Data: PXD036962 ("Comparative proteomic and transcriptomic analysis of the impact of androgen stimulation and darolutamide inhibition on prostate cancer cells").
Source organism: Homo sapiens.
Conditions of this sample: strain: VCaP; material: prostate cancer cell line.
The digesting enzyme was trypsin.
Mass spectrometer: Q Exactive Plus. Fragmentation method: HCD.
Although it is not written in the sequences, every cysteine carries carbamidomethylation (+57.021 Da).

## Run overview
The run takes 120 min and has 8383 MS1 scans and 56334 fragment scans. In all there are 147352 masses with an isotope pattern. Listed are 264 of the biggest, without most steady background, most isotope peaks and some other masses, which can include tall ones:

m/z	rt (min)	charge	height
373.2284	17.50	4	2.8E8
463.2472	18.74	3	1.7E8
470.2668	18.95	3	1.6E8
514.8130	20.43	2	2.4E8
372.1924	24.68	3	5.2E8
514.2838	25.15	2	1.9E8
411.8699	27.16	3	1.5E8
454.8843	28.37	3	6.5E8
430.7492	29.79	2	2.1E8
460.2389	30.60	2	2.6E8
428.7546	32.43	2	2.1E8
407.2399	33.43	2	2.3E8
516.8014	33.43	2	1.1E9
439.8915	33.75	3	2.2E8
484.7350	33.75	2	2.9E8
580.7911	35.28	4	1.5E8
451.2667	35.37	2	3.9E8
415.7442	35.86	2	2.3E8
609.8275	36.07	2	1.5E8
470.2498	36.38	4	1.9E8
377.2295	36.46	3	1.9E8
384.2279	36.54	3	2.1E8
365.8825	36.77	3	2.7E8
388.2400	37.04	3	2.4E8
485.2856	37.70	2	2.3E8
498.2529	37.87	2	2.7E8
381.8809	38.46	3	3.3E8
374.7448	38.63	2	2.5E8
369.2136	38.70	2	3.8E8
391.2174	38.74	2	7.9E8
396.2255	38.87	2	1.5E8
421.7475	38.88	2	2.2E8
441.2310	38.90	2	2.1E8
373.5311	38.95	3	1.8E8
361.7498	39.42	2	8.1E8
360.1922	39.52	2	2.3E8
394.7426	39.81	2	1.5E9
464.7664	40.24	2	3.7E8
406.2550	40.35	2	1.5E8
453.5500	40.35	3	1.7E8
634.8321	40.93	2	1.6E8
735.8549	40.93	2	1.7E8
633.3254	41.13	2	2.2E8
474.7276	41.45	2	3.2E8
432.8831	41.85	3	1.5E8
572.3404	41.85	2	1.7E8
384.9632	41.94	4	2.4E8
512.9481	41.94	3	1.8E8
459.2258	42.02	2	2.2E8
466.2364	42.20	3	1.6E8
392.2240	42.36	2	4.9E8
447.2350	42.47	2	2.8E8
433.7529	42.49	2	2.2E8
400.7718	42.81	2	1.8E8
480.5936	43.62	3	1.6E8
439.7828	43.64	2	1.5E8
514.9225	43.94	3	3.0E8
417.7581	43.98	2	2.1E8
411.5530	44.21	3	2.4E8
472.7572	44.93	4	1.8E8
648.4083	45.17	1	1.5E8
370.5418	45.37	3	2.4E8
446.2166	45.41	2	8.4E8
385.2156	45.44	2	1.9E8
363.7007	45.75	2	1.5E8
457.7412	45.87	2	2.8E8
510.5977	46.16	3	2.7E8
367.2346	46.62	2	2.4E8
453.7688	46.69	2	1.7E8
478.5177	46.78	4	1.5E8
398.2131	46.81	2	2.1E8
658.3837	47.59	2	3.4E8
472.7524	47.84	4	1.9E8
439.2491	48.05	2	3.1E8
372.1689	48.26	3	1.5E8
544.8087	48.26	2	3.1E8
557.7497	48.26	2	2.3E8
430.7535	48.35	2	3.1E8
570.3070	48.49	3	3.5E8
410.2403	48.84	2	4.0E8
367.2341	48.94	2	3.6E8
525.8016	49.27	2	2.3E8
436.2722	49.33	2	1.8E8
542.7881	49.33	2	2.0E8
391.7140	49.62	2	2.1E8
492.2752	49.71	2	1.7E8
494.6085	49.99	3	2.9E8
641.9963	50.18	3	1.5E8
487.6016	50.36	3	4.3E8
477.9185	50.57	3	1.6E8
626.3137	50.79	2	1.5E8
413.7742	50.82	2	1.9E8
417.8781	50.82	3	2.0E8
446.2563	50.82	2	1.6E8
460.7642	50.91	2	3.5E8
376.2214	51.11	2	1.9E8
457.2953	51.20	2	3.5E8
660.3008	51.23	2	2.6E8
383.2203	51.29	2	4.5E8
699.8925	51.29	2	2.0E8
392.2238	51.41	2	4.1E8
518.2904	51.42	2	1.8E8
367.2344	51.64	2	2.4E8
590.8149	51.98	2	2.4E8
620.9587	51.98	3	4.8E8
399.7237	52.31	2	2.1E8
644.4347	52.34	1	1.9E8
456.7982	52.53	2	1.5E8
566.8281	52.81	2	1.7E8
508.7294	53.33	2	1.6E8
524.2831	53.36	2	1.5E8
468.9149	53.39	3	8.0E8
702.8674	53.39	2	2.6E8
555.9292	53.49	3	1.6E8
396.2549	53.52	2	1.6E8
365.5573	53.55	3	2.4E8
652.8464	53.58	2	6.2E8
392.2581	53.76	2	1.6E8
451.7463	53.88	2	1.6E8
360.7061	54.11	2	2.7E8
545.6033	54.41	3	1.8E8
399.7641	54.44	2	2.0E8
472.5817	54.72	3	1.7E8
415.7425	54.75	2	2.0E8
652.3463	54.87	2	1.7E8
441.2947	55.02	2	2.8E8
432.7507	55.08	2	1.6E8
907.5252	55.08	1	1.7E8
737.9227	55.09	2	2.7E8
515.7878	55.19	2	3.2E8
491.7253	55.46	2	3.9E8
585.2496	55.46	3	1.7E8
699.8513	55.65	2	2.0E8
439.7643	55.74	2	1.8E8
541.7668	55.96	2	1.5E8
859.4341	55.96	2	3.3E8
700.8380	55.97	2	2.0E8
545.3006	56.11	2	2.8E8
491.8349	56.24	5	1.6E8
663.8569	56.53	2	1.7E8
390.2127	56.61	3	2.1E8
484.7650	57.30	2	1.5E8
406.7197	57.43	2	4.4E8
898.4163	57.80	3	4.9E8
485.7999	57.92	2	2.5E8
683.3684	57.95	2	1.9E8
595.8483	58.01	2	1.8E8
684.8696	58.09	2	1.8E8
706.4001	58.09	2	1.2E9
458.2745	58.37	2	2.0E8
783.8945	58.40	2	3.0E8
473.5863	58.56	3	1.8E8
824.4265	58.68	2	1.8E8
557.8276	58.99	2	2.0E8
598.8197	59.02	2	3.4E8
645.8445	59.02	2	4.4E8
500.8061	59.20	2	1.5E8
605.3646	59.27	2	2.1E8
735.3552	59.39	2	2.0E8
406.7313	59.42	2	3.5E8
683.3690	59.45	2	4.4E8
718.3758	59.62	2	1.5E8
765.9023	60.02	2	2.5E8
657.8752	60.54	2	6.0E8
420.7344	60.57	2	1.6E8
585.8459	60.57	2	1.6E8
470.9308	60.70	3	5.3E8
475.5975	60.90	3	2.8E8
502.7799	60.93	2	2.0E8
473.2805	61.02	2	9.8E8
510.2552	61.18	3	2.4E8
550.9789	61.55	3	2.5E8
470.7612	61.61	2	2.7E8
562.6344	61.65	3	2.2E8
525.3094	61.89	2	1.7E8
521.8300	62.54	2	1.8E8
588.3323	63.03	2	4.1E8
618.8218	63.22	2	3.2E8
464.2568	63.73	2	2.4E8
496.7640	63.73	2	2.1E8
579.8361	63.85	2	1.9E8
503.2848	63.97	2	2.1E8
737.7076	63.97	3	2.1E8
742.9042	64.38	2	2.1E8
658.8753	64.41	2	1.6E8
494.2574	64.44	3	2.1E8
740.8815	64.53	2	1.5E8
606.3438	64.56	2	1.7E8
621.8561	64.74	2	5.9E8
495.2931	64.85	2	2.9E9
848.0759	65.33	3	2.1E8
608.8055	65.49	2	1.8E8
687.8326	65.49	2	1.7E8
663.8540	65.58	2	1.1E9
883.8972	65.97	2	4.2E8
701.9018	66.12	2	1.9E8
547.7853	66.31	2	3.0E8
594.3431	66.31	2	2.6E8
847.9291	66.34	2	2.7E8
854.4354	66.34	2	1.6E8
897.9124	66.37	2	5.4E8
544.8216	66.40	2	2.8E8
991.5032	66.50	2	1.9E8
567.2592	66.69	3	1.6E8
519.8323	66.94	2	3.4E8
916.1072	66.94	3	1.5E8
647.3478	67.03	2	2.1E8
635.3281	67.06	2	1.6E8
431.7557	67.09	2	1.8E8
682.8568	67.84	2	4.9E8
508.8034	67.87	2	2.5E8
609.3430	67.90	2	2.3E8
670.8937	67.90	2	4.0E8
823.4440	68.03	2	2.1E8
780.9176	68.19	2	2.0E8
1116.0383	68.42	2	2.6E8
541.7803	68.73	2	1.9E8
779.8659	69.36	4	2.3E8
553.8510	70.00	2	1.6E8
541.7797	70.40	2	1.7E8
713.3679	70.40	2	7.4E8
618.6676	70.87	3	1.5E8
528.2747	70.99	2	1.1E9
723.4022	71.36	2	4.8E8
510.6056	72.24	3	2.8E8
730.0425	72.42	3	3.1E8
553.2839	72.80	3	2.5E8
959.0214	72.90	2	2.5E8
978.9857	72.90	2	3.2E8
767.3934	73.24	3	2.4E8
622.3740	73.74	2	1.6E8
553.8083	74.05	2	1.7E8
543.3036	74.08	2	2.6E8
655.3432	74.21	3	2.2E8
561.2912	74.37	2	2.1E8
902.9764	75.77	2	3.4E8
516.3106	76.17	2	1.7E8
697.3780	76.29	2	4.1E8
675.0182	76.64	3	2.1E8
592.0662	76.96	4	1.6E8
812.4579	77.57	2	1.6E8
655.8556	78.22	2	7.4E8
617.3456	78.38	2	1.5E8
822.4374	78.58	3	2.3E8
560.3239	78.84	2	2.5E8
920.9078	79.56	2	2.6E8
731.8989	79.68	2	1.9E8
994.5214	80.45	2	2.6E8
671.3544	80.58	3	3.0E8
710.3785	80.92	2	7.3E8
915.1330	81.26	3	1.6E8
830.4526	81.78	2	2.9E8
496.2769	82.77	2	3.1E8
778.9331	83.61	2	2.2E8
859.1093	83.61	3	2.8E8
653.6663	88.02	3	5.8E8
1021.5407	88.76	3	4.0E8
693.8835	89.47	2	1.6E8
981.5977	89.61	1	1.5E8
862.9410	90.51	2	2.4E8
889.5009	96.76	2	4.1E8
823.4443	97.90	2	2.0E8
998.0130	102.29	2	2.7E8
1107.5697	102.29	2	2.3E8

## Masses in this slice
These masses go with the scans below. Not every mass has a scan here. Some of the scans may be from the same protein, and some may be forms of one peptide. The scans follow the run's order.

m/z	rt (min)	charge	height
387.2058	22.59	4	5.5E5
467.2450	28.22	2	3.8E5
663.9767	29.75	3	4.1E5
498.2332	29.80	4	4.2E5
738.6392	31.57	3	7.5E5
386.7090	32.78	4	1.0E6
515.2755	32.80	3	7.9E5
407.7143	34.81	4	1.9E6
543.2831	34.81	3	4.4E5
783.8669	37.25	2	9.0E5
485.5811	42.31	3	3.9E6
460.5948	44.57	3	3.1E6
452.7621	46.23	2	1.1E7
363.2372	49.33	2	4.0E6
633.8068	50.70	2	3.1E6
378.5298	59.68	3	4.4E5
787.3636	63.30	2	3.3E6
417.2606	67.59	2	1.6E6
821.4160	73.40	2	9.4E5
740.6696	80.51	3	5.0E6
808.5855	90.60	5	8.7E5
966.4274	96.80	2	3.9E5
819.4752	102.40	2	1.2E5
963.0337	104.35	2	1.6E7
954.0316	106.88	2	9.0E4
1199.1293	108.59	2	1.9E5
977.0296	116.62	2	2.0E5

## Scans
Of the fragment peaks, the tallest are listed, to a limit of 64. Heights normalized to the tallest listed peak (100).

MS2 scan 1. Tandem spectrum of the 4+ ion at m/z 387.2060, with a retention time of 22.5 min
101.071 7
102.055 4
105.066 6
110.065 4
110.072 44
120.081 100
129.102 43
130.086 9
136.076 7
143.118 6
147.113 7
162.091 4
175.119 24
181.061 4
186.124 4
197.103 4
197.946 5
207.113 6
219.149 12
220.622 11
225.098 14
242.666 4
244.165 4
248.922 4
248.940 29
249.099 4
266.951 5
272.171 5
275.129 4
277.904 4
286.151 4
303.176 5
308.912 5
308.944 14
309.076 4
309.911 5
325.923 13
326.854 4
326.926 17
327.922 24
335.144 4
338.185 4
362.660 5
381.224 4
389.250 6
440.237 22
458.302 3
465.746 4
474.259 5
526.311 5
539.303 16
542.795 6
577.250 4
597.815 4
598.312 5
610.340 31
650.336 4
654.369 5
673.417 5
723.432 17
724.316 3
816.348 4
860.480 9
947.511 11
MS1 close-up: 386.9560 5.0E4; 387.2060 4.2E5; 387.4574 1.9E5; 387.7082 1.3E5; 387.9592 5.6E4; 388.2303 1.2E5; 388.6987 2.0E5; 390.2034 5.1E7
Ions assigned:
y1	175.119
y2	303.176
y3	440.237
y3(2+)	220.622
y4	539.303
y5	610.340
y6	723.432
y7	860.480
y8	947.511
y8(2+)	474.259
y9(2+)	542.795
y11(2+)	650.336
b7(3+)	275.129
y2-NH3	286.151
y8-NH3(2+)	465.746
y10-H2O(2+)	597.815
y10-NH3(2+)	598.312
a2	219.149
internal HS-CO	197.103
internal HS	225.098
Q immonium	101.071
H immonium	110.072
F immonium	120.081
Best match: VFSQHSHLAVHQR (confidence 99%)
Source protein: Zinc finger protein 841 (ZNF841, Q6ZN19)

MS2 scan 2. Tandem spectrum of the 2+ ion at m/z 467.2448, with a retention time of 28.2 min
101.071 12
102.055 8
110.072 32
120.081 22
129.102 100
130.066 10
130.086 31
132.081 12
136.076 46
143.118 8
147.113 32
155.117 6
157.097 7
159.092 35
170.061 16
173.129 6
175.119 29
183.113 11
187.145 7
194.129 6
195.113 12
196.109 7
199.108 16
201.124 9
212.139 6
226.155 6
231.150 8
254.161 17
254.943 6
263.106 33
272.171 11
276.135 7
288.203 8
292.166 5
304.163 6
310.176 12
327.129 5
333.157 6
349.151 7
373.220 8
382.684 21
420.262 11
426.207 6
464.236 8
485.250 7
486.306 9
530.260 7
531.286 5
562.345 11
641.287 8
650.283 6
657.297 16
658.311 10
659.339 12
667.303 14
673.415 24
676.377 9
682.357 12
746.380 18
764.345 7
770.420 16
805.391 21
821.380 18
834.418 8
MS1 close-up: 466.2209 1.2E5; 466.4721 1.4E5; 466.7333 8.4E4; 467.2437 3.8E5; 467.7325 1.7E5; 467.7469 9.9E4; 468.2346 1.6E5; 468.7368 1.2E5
Ions assigned:
y1	147.113
y2	310.176
y4	530.260
y6	805.391
y1-H2O	129.102
y1-NH3	130.086
y2-H2O	292.166
y5-NH3	641.287
internal FQG	333.157
internal QGY	349.151
Q immonium	101.071
F immonium	120.081
Y immonium	136.076
Best match: KFQGYYK (confidence 98%)
Source protein: Alpha-1,3-mannosyl-glycoprotein 2-beta-N-acetylglucosaminyltransferase (MGAT1, P26572)

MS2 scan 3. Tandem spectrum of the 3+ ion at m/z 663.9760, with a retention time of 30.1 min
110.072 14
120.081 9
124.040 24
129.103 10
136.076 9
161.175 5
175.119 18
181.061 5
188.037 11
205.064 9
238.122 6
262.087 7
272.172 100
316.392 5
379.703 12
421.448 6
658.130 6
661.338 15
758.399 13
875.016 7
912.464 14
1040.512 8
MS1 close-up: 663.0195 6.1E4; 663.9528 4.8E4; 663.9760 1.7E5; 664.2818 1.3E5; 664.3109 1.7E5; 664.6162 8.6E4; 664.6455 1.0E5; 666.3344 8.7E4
Ions assigned:
y1	175.119
y5	661.338
y6	758.399
y6(2+)	379.703
y8	912.464
y10	1040.512
b2	205.064
H immonium	110.072
F immonium	120.081
Best match: GM[Oxidation]PNHIHM[Oxidation]GAGPPPQFNR (confidence 90%)
Source protein: Protein CASC3 (CASC3, O15234)

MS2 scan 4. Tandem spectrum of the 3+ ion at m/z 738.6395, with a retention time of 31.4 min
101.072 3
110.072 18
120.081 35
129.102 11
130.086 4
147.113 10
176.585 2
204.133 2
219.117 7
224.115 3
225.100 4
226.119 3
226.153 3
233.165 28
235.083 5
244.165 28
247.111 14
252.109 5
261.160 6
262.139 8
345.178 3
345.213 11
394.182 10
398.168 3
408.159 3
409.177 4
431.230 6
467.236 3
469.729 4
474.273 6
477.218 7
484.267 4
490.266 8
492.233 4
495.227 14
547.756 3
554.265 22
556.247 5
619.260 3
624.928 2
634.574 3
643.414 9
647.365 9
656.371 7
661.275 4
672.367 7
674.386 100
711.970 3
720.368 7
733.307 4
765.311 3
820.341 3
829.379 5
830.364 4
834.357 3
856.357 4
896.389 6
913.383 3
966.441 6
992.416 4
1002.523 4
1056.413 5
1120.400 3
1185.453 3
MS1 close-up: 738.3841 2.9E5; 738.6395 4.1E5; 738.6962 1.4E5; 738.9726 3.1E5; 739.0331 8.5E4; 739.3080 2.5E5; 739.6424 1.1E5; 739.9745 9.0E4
Ions assigned:
y1	147.113
y2	262.139
y3	409.177
y4	556.247
y8	1120.400
b2	261.160
b7	829.379
b8	966.441
b9(2+)	547.756
b12(2+)	765.311
y1-H2O	129.102
y1-NH3	130.086
y3-CH4SO	345.178
y6-H2O(2+)	398.168
y8-CH4SO	1056.413
b4-NH3	495.227
b10-NH3(2+)	619.260
a2	233.165
Q immonium	101.072
H immonium	110.072
F immonium	120.081
Best match: FLNHSTEHQCM[Oxidation]QEFM[Oxidation]DK (confidence 99%)
Source protein: Histamine N-methyltransferase (HNMT, P50135)

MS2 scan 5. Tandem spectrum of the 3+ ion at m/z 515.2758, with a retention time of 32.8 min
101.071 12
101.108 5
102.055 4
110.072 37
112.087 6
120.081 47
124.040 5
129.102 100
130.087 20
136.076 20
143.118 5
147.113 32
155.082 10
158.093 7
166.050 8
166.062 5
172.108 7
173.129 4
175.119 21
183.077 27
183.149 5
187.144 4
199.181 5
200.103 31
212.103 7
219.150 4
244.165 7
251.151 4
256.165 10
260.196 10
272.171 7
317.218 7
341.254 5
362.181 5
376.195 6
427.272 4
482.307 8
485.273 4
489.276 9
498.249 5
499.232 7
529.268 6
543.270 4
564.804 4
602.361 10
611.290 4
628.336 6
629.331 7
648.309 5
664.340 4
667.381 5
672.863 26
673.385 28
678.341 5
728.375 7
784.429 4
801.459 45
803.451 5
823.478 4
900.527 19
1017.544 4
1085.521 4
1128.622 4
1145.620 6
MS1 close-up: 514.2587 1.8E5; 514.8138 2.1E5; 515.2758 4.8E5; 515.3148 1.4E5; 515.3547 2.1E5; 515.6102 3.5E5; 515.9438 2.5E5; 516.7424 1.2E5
Ions assigned:
y1	147.113
y2	260.196
y5	667.381
y6	823.478
y9	1145.620
y11(2+)	672.863
b2	200.103
y1-H2O	129.102
y1-NH3	130.087
y9-NH3(2+)	564.804
y12-NH3(2+)	728.375
b2-NH3	183.077
a2	172.108
Q immonium	101.071
K immonium	101.108
H immonium	110.072
R-NH3 immonium	112.087
F immonium	120.081
Y immonium	136.076
Best match: AQAQQGHRPYFLK (confidence 99%)
Source protein: Ribosomal RNA processing protein 36 homolog (RRP36, Q96EU6)

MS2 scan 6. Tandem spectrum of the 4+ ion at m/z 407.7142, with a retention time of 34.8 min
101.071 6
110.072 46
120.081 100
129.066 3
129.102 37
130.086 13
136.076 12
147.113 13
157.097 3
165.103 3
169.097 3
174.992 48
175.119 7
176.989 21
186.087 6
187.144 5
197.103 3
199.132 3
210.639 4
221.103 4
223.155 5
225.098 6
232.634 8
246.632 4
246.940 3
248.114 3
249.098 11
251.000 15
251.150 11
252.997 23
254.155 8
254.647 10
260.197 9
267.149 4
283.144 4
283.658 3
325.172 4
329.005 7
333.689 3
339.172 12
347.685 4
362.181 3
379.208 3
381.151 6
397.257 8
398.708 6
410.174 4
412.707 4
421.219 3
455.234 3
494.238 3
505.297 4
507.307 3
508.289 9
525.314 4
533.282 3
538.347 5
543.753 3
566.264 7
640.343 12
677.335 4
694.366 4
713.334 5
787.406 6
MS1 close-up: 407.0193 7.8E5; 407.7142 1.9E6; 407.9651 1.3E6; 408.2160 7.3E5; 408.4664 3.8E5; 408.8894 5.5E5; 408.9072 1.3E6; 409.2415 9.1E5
Ions assigned:
y1	147.113
y2	260.197
y3	397.257
y3(2+)	199.132
y4	525.314
y5	640.343
y6	787.406
b6(2+)	283.658
b7	694.366
b7(2+)	347.685
b8(2+)	421.219
y1-H2O	129.102
y1-NH3	130.086
y4-H2O	507.307
y4-NH3	508.289
y4-NH3(2+)	254.647
b2-NH3	169.097
b5-NH3(2+)	246.632
b7-NH3	677.335
b7-NH3(2+)	339.172
b8-NH3(2+)	412.707
b10-NH3(2+)	543.753
internal GV	157.097
internal GQ	186.087
internal SH-CO	197.103
internal HL-CO	223.155
internal SH	225.098
internal HL	251.150
internal QHL	379.208
internal DQH	381.151
internal FFD	410.174
internal DQHL	494.238
Q immonium	101.071
H immonium	110.072
F immonium	120.081
Best match: KGVSHGQFFDQHLK (confidence 99%)
Source protein: Alpha-1,3-mannosyl-glycoprotein 2-beta-N-acetylglucosaminyltransferase (MGAT1, P26572)

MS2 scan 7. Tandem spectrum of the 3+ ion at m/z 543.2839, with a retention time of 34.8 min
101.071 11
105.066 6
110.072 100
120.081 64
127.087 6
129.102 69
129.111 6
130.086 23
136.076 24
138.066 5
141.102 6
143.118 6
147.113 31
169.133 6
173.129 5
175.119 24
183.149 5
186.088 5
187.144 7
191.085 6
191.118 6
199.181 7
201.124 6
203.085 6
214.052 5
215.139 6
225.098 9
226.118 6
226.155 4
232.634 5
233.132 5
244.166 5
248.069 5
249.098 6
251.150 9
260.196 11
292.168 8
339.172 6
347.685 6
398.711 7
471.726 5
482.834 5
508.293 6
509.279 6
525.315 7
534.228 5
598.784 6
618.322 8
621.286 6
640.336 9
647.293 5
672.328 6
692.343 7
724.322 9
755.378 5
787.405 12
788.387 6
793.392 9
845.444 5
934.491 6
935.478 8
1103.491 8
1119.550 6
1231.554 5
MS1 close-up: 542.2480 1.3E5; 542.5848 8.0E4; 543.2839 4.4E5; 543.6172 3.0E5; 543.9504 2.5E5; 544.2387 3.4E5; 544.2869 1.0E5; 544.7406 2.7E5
The same neutral mass as scan 6, at another charge and at about the same time. Recurring here: that scan's b7(2+), y1, y2, y4, y5 and y6.
Ions assigned:
y1	147.113
y2	260.196
y4	525.315
y5	640.336
y6	787.405
y7	934.491
y9	1119.550
y11(2+)	672.328
b5	509.279
b7(2+)	347.685
y1-H2O	129.102
y1-NH3	130.086
y4-NH3	508.293
b7-NH3(2+)	339.172
internal GQ	186.088
internal SH	225.098
internal HL	251.150
Q immonium	101.071
H immonium	110.072
F immonium	120.081
Best match: KGVSHGQFFDQHLK (confidence 99%)
Source protein: Alpha-1,3-mannosyl-glycoprotein 2-beta-N-acetylglucosaminyltransferase (MGAT1, P26572)

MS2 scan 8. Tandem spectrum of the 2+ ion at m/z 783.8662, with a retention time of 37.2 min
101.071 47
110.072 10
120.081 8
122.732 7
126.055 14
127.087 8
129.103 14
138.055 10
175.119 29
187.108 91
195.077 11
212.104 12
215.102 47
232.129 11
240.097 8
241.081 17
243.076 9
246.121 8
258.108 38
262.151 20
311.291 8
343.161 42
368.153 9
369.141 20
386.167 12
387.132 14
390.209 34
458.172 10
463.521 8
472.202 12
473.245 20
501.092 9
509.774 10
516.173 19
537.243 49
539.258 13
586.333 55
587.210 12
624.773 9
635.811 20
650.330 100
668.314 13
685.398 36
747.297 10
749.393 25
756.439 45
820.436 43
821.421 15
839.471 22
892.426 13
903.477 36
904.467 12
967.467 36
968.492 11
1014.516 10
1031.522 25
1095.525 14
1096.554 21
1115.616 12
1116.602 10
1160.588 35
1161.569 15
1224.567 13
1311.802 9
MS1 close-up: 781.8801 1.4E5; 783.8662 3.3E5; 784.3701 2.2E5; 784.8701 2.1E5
Ions assigned:
y1	175.119
y2	262.151
y3	390.209
y4	537.243
y5	650.330
y6	749.393
y7	820.436
y8	967.467
y9	1095.525
y10	1224.567
b2	215.102
b3	343.161
b4	472.202
b6	747.297
y4-CH4SO	473.245
y5-CH4SO	586.333
y6-CH4SO	685.398
y7-CH4SO	756.439
y9-CH4SO	1031.522
y9-H2O(2+)	539.258
a2	187.108
internal QE-H2O	240.097
internal QE	258.108
internal QEQ-H2O	368.153
internal QEQ	386.167
Q immonium	101.071
Best match: DVQEQM[Oxidation]AVLM[Oxidation]QSR (confidence 99%)
Source protein: Rab GTPase-binding effector protein 1 (RABEP1, Q15276)

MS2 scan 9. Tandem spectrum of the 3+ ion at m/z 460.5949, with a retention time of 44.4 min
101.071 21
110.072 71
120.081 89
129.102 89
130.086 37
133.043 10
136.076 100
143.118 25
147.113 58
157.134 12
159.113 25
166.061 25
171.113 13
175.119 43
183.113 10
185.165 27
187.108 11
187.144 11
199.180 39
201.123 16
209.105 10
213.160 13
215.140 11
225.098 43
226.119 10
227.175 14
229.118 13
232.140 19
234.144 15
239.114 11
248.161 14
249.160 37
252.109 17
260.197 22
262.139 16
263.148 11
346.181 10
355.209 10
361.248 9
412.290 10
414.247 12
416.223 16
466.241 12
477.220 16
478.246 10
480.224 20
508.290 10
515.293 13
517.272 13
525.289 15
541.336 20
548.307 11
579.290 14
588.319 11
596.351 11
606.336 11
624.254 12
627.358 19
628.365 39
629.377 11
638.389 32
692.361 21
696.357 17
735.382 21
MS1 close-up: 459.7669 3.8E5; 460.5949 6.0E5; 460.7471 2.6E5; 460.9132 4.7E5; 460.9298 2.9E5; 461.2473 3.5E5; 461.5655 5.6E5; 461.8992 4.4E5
Ions assigned: none
Best match: unidentified

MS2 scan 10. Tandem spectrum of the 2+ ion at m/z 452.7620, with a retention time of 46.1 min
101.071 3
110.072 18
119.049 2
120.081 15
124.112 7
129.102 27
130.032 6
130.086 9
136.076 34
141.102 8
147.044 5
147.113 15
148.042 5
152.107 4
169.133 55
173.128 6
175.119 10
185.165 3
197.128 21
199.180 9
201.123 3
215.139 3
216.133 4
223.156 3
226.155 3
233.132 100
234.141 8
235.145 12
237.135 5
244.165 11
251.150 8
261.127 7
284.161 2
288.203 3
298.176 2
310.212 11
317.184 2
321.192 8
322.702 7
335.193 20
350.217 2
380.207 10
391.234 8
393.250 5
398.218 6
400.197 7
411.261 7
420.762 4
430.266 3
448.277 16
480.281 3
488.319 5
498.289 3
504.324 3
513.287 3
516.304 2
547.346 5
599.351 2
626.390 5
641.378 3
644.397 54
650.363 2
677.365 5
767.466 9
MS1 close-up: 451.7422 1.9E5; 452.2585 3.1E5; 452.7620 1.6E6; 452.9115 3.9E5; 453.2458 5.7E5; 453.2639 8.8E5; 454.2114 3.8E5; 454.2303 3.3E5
Ions assigned:
y1	147.113
y3	335.193
y4	448.277
y5	547.346
y6	644.397
y6(2+)	322.702
b2	261.127
y1-H2O	129.102
y1-NH3	130.086
y2-H2O	216.133
y3-H2O	317.184
y4-H2O	430.266
y6-H2O	626.390
b2-CH4SO	197.128
b4-CH4SO	393.250
a2	233.132
prec-CH4SO(2+)	420.762
internal IPV	310.212
internal PVLT	411.261
internal PVLTS	498.289
Best match: M[Oxidation]IPVLTSK (confidence 99%)
Source protein: Calcium-transporting ATPase type 2C member 1 (ATP2C1, P98194)

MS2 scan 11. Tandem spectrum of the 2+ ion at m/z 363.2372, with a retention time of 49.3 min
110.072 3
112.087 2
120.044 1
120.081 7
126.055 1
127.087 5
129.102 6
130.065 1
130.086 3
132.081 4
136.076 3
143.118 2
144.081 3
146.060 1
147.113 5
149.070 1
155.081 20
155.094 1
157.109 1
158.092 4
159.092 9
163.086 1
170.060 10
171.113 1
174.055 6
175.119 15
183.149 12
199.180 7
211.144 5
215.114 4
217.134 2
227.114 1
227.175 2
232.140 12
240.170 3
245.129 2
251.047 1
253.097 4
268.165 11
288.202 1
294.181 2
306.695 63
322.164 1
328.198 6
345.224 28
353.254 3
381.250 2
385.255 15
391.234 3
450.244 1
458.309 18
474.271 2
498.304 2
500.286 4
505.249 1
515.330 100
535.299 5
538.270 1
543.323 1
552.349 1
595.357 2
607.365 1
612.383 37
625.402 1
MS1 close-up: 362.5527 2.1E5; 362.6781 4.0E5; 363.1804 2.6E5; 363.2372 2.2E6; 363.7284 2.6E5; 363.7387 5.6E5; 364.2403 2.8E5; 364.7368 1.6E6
Ions assigned:
y1	175.119
y2	232.140
y3	345.224
y4	458.309
y5	515.330
y6	612.383
y6(2+)	306.695
b2	211.144
b3	268.165
b4	381.250
y1-H2O	157.109
y1-NH3	158.092
y2-NH3	215.114
y3-NH3	328.198
y5-NH3	498.304
y6-NH3	595.357
a2	183.149
a3	240.170
a4	353.254
internal PG-CO	127.087
internal GI-CO	143.118
internal PG	155.081
internal GI	171.113
internal II-CO	199.180
internal II	227.175
R-NH3 immonium	112.087
Best match: LPGIIGR (confidence 85%); else LPGLLGR (confidence 15%)
The I/L forms fit the peaks equally well.
Source protein: Histamine N-methyltransferase (HNMT, P50135) (or a close relative)

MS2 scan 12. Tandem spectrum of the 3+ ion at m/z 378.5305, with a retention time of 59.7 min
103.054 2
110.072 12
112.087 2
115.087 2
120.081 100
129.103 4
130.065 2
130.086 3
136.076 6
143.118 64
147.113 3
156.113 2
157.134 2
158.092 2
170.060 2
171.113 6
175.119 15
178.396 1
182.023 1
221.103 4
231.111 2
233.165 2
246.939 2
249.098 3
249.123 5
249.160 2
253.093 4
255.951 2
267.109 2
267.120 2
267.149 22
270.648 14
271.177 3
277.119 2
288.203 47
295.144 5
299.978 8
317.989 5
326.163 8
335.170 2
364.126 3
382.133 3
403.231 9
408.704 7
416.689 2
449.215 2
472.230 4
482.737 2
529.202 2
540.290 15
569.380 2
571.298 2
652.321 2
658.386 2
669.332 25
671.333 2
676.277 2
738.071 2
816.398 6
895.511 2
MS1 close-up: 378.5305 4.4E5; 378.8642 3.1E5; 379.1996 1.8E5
Ions assigned:
y1	175.119
y2	288.203
y3	403.231
y4	540.290
y4(2+)	270.648
y5	669.332
y5(2+)	335.170
y6	816.398
y6(2+)	408.704
b2	171.113
y1-NH3	158.092
y2-NH3	271.177
y5-H2O(2+)	326.163
a2	143.118
internal EH-H2O	249.098
internal FE-CO	249.123
internal HD	253.093
internal EH	267.109
internal FF-CO	267.149
internal FE	277.119
internal FF	295.144
internal EHD-H2O	364.126
internal EHD	382.133
internal FEHD	529.202
H immonium	110.072
R-NH3 immonium	112.087
F immonium	120.081
Best match: GLFFEHDLR (confidence 99%)
Source protein: Protein CASC3 (CASC3, O15234)

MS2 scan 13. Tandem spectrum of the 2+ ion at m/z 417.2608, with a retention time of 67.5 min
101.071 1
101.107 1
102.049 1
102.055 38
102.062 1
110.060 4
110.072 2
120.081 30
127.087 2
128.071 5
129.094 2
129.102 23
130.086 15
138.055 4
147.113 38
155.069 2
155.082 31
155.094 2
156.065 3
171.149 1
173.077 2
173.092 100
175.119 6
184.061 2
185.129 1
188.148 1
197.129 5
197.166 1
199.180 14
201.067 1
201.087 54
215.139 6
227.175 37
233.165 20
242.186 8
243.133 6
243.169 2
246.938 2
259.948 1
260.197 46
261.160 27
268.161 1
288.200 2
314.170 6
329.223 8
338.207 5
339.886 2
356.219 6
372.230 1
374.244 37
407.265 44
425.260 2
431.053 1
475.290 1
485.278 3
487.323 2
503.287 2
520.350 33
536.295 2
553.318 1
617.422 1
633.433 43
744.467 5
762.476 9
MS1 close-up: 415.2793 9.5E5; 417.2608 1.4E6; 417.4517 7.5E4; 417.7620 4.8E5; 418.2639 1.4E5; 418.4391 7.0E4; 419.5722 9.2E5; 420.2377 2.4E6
Ions assigned:
y1	147.113
y2	260.197
y3	407.265
y4	520.350
y5	633.433
y6	762.476
b2	201.087
b3	314.170
y1-H2O	129.102
y1-NH3	130.086
y2-H2O	242.186
y2-NH3	243.169
y6-H2O	744.467
a2	173.092
internal IL-CO	199.180
internal EI-CO	215.139
internal IL	227.175
internal LF-CO	233.165
internal EI	243.133
internal LF	261.160
internal EIL-H2O	338.207
internal EIL	356.219
internal ILF	374.244
internal EILF	503.287
K immonium	101.107
E immonium	102.055
F immonium	120.081
Best match: AEILFLK (confidence 99%)
Source protein: Rab GTPase-binding effector protein 1 (RABEP1, Q15276)

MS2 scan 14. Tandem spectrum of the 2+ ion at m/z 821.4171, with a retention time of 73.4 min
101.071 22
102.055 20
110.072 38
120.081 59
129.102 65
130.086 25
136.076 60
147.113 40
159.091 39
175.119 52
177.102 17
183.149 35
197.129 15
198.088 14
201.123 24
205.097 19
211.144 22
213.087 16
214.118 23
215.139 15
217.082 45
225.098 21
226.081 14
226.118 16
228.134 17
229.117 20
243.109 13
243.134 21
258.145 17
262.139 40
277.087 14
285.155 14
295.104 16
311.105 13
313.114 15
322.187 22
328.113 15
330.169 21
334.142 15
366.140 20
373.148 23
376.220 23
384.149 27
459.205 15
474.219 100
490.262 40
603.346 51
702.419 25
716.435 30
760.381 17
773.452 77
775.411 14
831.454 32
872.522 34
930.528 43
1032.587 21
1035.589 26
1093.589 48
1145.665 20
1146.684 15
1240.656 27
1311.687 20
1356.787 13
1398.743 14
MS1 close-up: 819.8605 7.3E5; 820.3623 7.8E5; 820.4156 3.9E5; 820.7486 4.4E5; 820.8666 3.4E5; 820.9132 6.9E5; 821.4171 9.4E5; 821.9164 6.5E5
Ions assigned:
y1	147.113
y3	376.220
y4	490.262
y5	603.346
y6	702.419
y7	773.452
y8	872.522
y9	1035.589
b2	217.082
b3	330.169
b4	459.205
y1-H2O	129.102
y1-NH3	130.086
y2-NH3	258.145
Q immonium	101.071
E immonium	102.055
Y immonium	136.076
Best match: TDLEM[Oxidation]YVAVLNTQK selected as M+1 (confidence 99%)
Source protein: Rab GTPase-binding effector protein 1 (RABEP1, Q15276)

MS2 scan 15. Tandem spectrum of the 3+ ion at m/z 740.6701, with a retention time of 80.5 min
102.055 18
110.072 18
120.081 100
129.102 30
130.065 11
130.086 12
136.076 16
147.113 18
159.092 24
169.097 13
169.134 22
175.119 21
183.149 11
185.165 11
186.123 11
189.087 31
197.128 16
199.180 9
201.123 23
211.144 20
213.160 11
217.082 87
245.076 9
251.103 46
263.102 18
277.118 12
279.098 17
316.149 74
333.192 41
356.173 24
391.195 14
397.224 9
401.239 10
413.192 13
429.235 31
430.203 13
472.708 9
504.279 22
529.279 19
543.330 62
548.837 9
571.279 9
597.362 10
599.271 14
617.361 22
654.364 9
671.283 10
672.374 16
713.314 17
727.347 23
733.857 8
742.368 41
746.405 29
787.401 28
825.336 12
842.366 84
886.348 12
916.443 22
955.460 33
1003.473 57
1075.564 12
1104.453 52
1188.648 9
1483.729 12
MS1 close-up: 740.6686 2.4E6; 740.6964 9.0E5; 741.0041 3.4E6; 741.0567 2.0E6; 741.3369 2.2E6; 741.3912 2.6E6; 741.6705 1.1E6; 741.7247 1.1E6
Ions assigned:
y1	147.113
y2	333.192
y4	543.330
y5	672.374
y6	787.401
y7	916.443
y8	1003.473
b3	356.173
b4	413.192
b5	599.271
b6	713.314
b7	842.366
b9	1104.453
y1-H2O	129.102
y1-NH3	130.086
y5-H2O	654.364
b7-NH3	825.336
a5	571.279
internal PL-CO	183.149
internal SE-CO	189.087
internal IS	201.123
internal PL	211.144
internal SE	217.082
internal ED	245.076
internal FD	263.102
internal EF	277.118
internal DIS	316.149
internal PLW	397.224
E immonium	102.055
H immonium	110.072
F immonium	120.081
W immonium	159.092
Best match: AFHGWNEFDISEDEPLWK (confidence 99%)
Source protein: Calcium-transporting ATPase type 2C member 1 (ATP2C1, P98194)
Likely interfering peptide: DYFEEYGKIDTIEIITDR, charge 3, m/z 740.69; its peaks: y1 175.119, b2 279.098, y3 391.195, y4 504.279, y5 617.361, y6 746.405, y9 1075.564, y10 1188.648

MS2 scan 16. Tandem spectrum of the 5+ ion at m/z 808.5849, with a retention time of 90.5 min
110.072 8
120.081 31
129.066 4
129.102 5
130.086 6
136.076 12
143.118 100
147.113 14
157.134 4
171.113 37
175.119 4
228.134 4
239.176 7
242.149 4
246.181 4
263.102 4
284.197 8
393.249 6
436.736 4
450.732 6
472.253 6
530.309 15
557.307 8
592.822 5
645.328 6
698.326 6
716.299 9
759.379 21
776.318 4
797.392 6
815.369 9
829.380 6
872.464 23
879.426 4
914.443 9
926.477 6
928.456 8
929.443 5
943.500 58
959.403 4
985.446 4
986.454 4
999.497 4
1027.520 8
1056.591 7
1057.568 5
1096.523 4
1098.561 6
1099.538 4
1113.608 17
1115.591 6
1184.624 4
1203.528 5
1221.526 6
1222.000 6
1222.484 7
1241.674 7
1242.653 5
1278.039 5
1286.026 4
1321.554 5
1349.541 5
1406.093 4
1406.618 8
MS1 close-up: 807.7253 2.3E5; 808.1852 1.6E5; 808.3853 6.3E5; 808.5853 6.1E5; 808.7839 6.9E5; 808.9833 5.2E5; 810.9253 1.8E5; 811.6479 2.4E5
Ions assigned: none
Best match: unidentified

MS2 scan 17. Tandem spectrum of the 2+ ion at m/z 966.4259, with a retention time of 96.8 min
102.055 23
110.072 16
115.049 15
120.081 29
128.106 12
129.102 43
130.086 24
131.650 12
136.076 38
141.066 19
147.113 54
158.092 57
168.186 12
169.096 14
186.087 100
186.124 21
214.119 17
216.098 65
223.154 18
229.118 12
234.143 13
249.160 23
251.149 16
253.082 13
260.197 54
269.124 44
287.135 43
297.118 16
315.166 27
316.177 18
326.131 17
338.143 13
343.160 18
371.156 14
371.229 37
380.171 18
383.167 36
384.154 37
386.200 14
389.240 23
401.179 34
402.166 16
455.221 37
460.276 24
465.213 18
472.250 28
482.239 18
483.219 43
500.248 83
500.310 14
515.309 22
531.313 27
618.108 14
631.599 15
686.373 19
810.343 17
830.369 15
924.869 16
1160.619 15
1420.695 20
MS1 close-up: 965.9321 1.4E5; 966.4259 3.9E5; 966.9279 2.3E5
Ions assigned: none
Best match: none found

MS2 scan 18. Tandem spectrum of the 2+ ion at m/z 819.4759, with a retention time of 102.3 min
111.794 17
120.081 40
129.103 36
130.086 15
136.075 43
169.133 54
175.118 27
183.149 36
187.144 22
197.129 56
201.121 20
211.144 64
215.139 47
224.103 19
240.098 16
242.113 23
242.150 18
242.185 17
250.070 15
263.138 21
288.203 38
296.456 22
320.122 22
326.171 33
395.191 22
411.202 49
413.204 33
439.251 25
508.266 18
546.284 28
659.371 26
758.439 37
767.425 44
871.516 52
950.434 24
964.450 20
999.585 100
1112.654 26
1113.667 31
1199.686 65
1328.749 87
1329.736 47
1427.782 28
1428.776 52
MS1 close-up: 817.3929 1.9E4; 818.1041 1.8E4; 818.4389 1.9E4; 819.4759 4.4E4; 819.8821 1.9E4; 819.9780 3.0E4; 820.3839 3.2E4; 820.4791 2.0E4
Ions assigned:
y1	175.118
y2	288.203
y4	546.284
y5	659.371
y6	758.439
y7	871.516
y8	999.585
y9	1112.654
y10	1199.686
y11	1328.749
b2	211.144
b4	439.251
b7	767.425
a2	183.149
internal PV-CO	169.133
internal PV	197.129
internal SI	201.121
internal IQ	242.150
internal PVE	326.171
internal PVES	413.204
Best match: LPVESIQIVLEELR (confidence 99%)
Source protein: Vacuolar protein-sorting-associated protein 25 (VPS25, Q9BRG1)

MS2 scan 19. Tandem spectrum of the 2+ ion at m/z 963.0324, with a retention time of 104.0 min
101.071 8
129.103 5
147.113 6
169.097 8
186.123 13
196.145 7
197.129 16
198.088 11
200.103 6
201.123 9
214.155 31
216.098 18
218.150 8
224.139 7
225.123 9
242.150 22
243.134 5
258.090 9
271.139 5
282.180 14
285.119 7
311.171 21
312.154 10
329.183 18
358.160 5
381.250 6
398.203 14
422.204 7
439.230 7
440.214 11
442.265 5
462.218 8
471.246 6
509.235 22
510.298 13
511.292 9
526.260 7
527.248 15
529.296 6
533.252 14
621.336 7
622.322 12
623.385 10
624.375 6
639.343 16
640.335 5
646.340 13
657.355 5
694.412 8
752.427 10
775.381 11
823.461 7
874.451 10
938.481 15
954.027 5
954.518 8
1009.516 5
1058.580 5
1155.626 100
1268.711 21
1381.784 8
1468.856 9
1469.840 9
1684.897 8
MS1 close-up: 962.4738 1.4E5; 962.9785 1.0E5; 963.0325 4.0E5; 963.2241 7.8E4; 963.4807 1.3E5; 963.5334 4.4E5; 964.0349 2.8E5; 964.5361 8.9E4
Ions assigned:
y1	147.113
y2	218.150
y4	462.218
y5	533.252
y6	646.340
y7	775.381
y8	874.451
y10	1058.580
y11	1155.626
y12	1268.711
y13	1381.784
b2	242.150
b3	329.183
b6	657.355
y1-H2O	129.103
y2-NH3	201.123
b2-H2O	224.139
b2-NH3	225.123
b3-H2O	311.171
b3-NH3	312.154
b4-H2O	439.230
b4-NH3	440.214
b5-H2O	526.260
b5-NH3	527.248
b6-H2O	639.343
b6-NH3	640.335
b7-H2O	752.427
a1	101.071
a2	214.155
prec-H2O(2+)	954.027
prec-NH3(2+)	954.518
internal PA	169.097
internal SQ-H2O	198.088
internal SQ	216.098
internal EL	243.134
internal LPA	282.180
internal PAIV	381.250
internal QSLL	442.265
Best match: QLSQSLLPAIVELAEDAK (confidence 99%)
Source protein: Serine/threonine-protein phosphatase 2A 65 kDa regulatory subunit A alpha isoform (PPP2R1A, P30153) (or a close relative)

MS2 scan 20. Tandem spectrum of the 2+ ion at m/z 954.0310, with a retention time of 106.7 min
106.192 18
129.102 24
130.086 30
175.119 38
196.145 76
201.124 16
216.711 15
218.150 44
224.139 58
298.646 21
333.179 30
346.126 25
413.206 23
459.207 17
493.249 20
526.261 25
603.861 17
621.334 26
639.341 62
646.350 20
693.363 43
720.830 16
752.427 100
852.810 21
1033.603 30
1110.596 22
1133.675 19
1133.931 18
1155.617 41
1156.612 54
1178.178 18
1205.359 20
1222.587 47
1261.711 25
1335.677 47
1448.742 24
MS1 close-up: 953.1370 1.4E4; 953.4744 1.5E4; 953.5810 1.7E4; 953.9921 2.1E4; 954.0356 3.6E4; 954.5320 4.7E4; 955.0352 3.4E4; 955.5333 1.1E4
Ions assigned:
y2	218.150
y3	333.179
y6	646.350
y11	1155.617
b5	526.261
b6	639.341
b7	752.427
b10	1033.603
b12	1261.711
y1-H2O	129.102
y1-NH3	130.086
y2-NH3	201.124
b2-H2O	224.139
b6-H2O	621.334
y11 13C	1156.612
Best match: QLSQS[Dehydrated]LLPAIVELAEDAK (confidence 20%); else QLS[Dehydrated]QSLLPAIVELAEDAK (confidence 15%)
The doubt is over which residue is modified.
Source protein: Serine/threonine-protein phosphatase 2A 65 kDa regulatory subunit A alpha isoform (PPP2R1A, P30153) (or a close relative), if the peptide is right

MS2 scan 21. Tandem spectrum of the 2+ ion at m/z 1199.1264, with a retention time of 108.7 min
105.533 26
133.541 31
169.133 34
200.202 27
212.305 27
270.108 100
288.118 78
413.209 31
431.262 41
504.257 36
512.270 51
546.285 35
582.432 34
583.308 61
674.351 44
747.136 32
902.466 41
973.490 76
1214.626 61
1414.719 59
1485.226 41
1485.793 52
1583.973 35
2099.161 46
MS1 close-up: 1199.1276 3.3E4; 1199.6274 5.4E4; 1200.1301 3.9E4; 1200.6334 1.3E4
Ions assigned:
y4	431.262
y5	546.285
y6	674.351
y8	902.466
y9	973.490
y11	1214.626
y14	1485.793
b3	288.118
b3-H2O	270.108
internal PVSEV	512.270
internal PVSEVA	583.308
Best match: ASELPVSEVASILQADLQN[Deamidated]GLNK (confidence 90%)
Source protein: Calcium-transporting ATPase type 2C member 1 (ATP2C1, P98194)

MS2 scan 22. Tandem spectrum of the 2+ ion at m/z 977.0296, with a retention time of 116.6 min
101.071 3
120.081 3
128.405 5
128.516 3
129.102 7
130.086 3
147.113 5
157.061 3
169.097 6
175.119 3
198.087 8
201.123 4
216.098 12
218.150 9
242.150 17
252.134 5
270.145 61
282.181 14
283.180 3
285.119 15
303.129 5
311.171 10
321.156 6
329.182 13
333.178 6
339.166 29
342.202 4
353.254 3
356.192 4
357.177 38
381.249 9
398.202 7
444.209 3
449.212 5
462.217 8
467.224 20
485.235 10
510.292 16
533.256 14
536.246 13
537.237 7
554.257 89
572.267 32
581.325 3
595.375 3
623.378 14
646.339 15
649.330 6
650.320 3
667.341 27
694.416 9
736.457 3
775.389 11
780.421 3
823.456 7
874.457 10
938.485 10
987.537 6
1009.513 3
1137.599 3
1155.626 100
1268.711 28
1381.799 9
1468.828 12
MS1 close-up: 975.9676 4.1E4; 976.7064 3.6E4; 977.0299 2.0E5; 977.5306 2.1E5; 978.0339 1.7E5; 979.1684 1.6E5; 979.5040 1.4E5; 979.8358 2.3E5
Relative to scan 19, this peptide measures about 27.99 Da heavier. The peaks in common include that scan's y4, y5, y6, y7, y8, y11, y12 and y13. Moved by the same mass: that scan's b2 to 270.145, b3 to 357.177.
Ions assigned:
y1	147.113
y2	218.150
y3	333.178
y4	462.217
y5	533.256
y6	646.339
y7	775.389
y8	874.457
y9	987.537
y11	1155.626
y12	1268.711
y13	1381.799
y14	1468.828
b1	157.061
b2	270.145
b3	357.177
b4	485.235
b5	572.267
y1-H2O	129.102
y1-NH3	130.086
y2-NH3	201.123
y4-H2O	444.209
b2-H2O	252.134
b3-H2O	339.166
b4-H2O	467.224
b5-H2O	554.257
b6-H2O	667.341
b7-H2O	780.421
a2	242.150
a3	329.182
internal PA	169.097
internal SQ-H2O	198.087
internal SQ	216.098
internal LPA	282.181
internal SQS-H2O	285.119
internal SQS	303.129
internal IVE	342.202
internal PAIV	381.249
internal PAIVE	510.292
internal PAIVEL	623.378
Q immonium	101.071
Best match: [Formyl]-QLSQSLLPAIVELAEDAK (confidence 90%)
Source protein: Serine/threonine-protein phosphatase 2A 65 kDa regulatory subunit A alpha isoform (PPP2R1A, P30153) (or a close relative)

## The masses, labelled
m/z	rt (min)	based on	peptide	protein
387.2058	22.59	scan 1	VFSQHSHLAVHQR	ZNF841
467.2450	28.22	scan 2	KFQGYYK	MGAT1
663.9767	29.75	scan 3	GM[Oxidation]PNHIHM[Oxidation]GAGPPPQFNR	CASC3
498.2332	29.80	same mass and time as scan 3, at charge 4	GM[Oxidation]PNHIHM[Oxidation]GAGPPPQFNR	CASC3
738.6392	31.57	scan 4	FLNHSTEHQCM[Oxidation]QEFM[Oxidation]DK	HNMT
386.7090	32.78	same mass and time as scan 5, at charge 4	AQAQQGHRPYFLK	RRP36
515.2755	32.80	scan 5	AQAQQGHRPYFLK	RRP36
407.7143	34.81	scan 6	KGVSHGQFFDQHLK	MGAT1
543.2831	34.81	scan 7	KGVSHGQFFDQHLK	MGAT1
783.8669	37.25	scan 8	DVQEQM[Oxidation]AVLM[Oxidation]QSR	RABEP1
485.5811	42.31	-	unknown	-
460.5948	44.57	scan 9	unknown	-
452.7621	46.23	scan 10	M[Oxidation]IPVLTSK	ATP2C1
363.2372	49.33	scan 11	LPGIIGR	HNMT (or a close relative)
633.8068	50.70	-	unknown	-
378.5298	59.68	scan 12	GLFFEHDLR	CASC3
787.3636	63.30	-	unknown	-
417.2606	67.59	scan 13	AEILFLK	RABEP1
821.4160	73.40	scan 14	TDLEM[Oxidation]YVAVLNTQK selected as M+1	RABEP1
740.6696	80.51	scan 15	AFHGWNEFDISEDEPLWK	ATP2C1
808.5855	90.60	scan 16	unknown	-
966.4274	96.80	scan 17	unknown	-
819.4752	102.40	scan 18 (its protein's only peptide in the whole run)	LPVESIQIVLEELR	VPS25 (rests on one peptide)
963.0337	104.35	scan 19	QLSQSLLPAIVELAEDAK	PPP2R1A (or a close relative)
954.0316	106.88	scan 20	QLSQS[Dehydrated]LLPAIVELAEDAK (only a guess)	PPP2R1A (or a close relative), if the peptide is right
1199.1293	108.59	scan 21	ASELPVSEVASILQADLQN[Deamidated]GLNK	ATP2C1
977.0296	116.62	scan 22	[Formyl]-QLSQSLLPAIVELAEDAK	PPP2R1A (or a close relative)

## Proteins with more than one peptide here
- Scans 2, 6 and 7: 2 peptides of Alpha-1,3-mannosyl-glycoprotein 2-beta-N-acetylglucosaminyltransferase (MGAT1, P26572). These scans cover residues 178-184 and 317-330 of its 445 residues.
- Scans 3 and 12: 2 peptides of Protein CASC3 (CASC3, O15234). These scans cover residues 186-194 and 491-508 of its 703 residues.
- Scans 4 and 11: 2 peptides of Histamine N-methyltransferase (HNMT, P50135). These scans cover residues 22-38 and 40-46 of its 292 residues. 1 of the peptides could also come from a close relative.
- Scans 8, 13 and 14: 3 peptides of Rab GTPase-binding effector protein 1 (RABEP1, Q15276). These scans cover residues 232-245, 623-635 and 704-710 of its 862 residues.
- Scans 10, 15 and 21: 3 peptides of Calcium-transporting ATPase type 2C member 1 (ATP2C1, P98194). These scans cover residues 17-24, 26-48 and 56-73 of its 919 residues.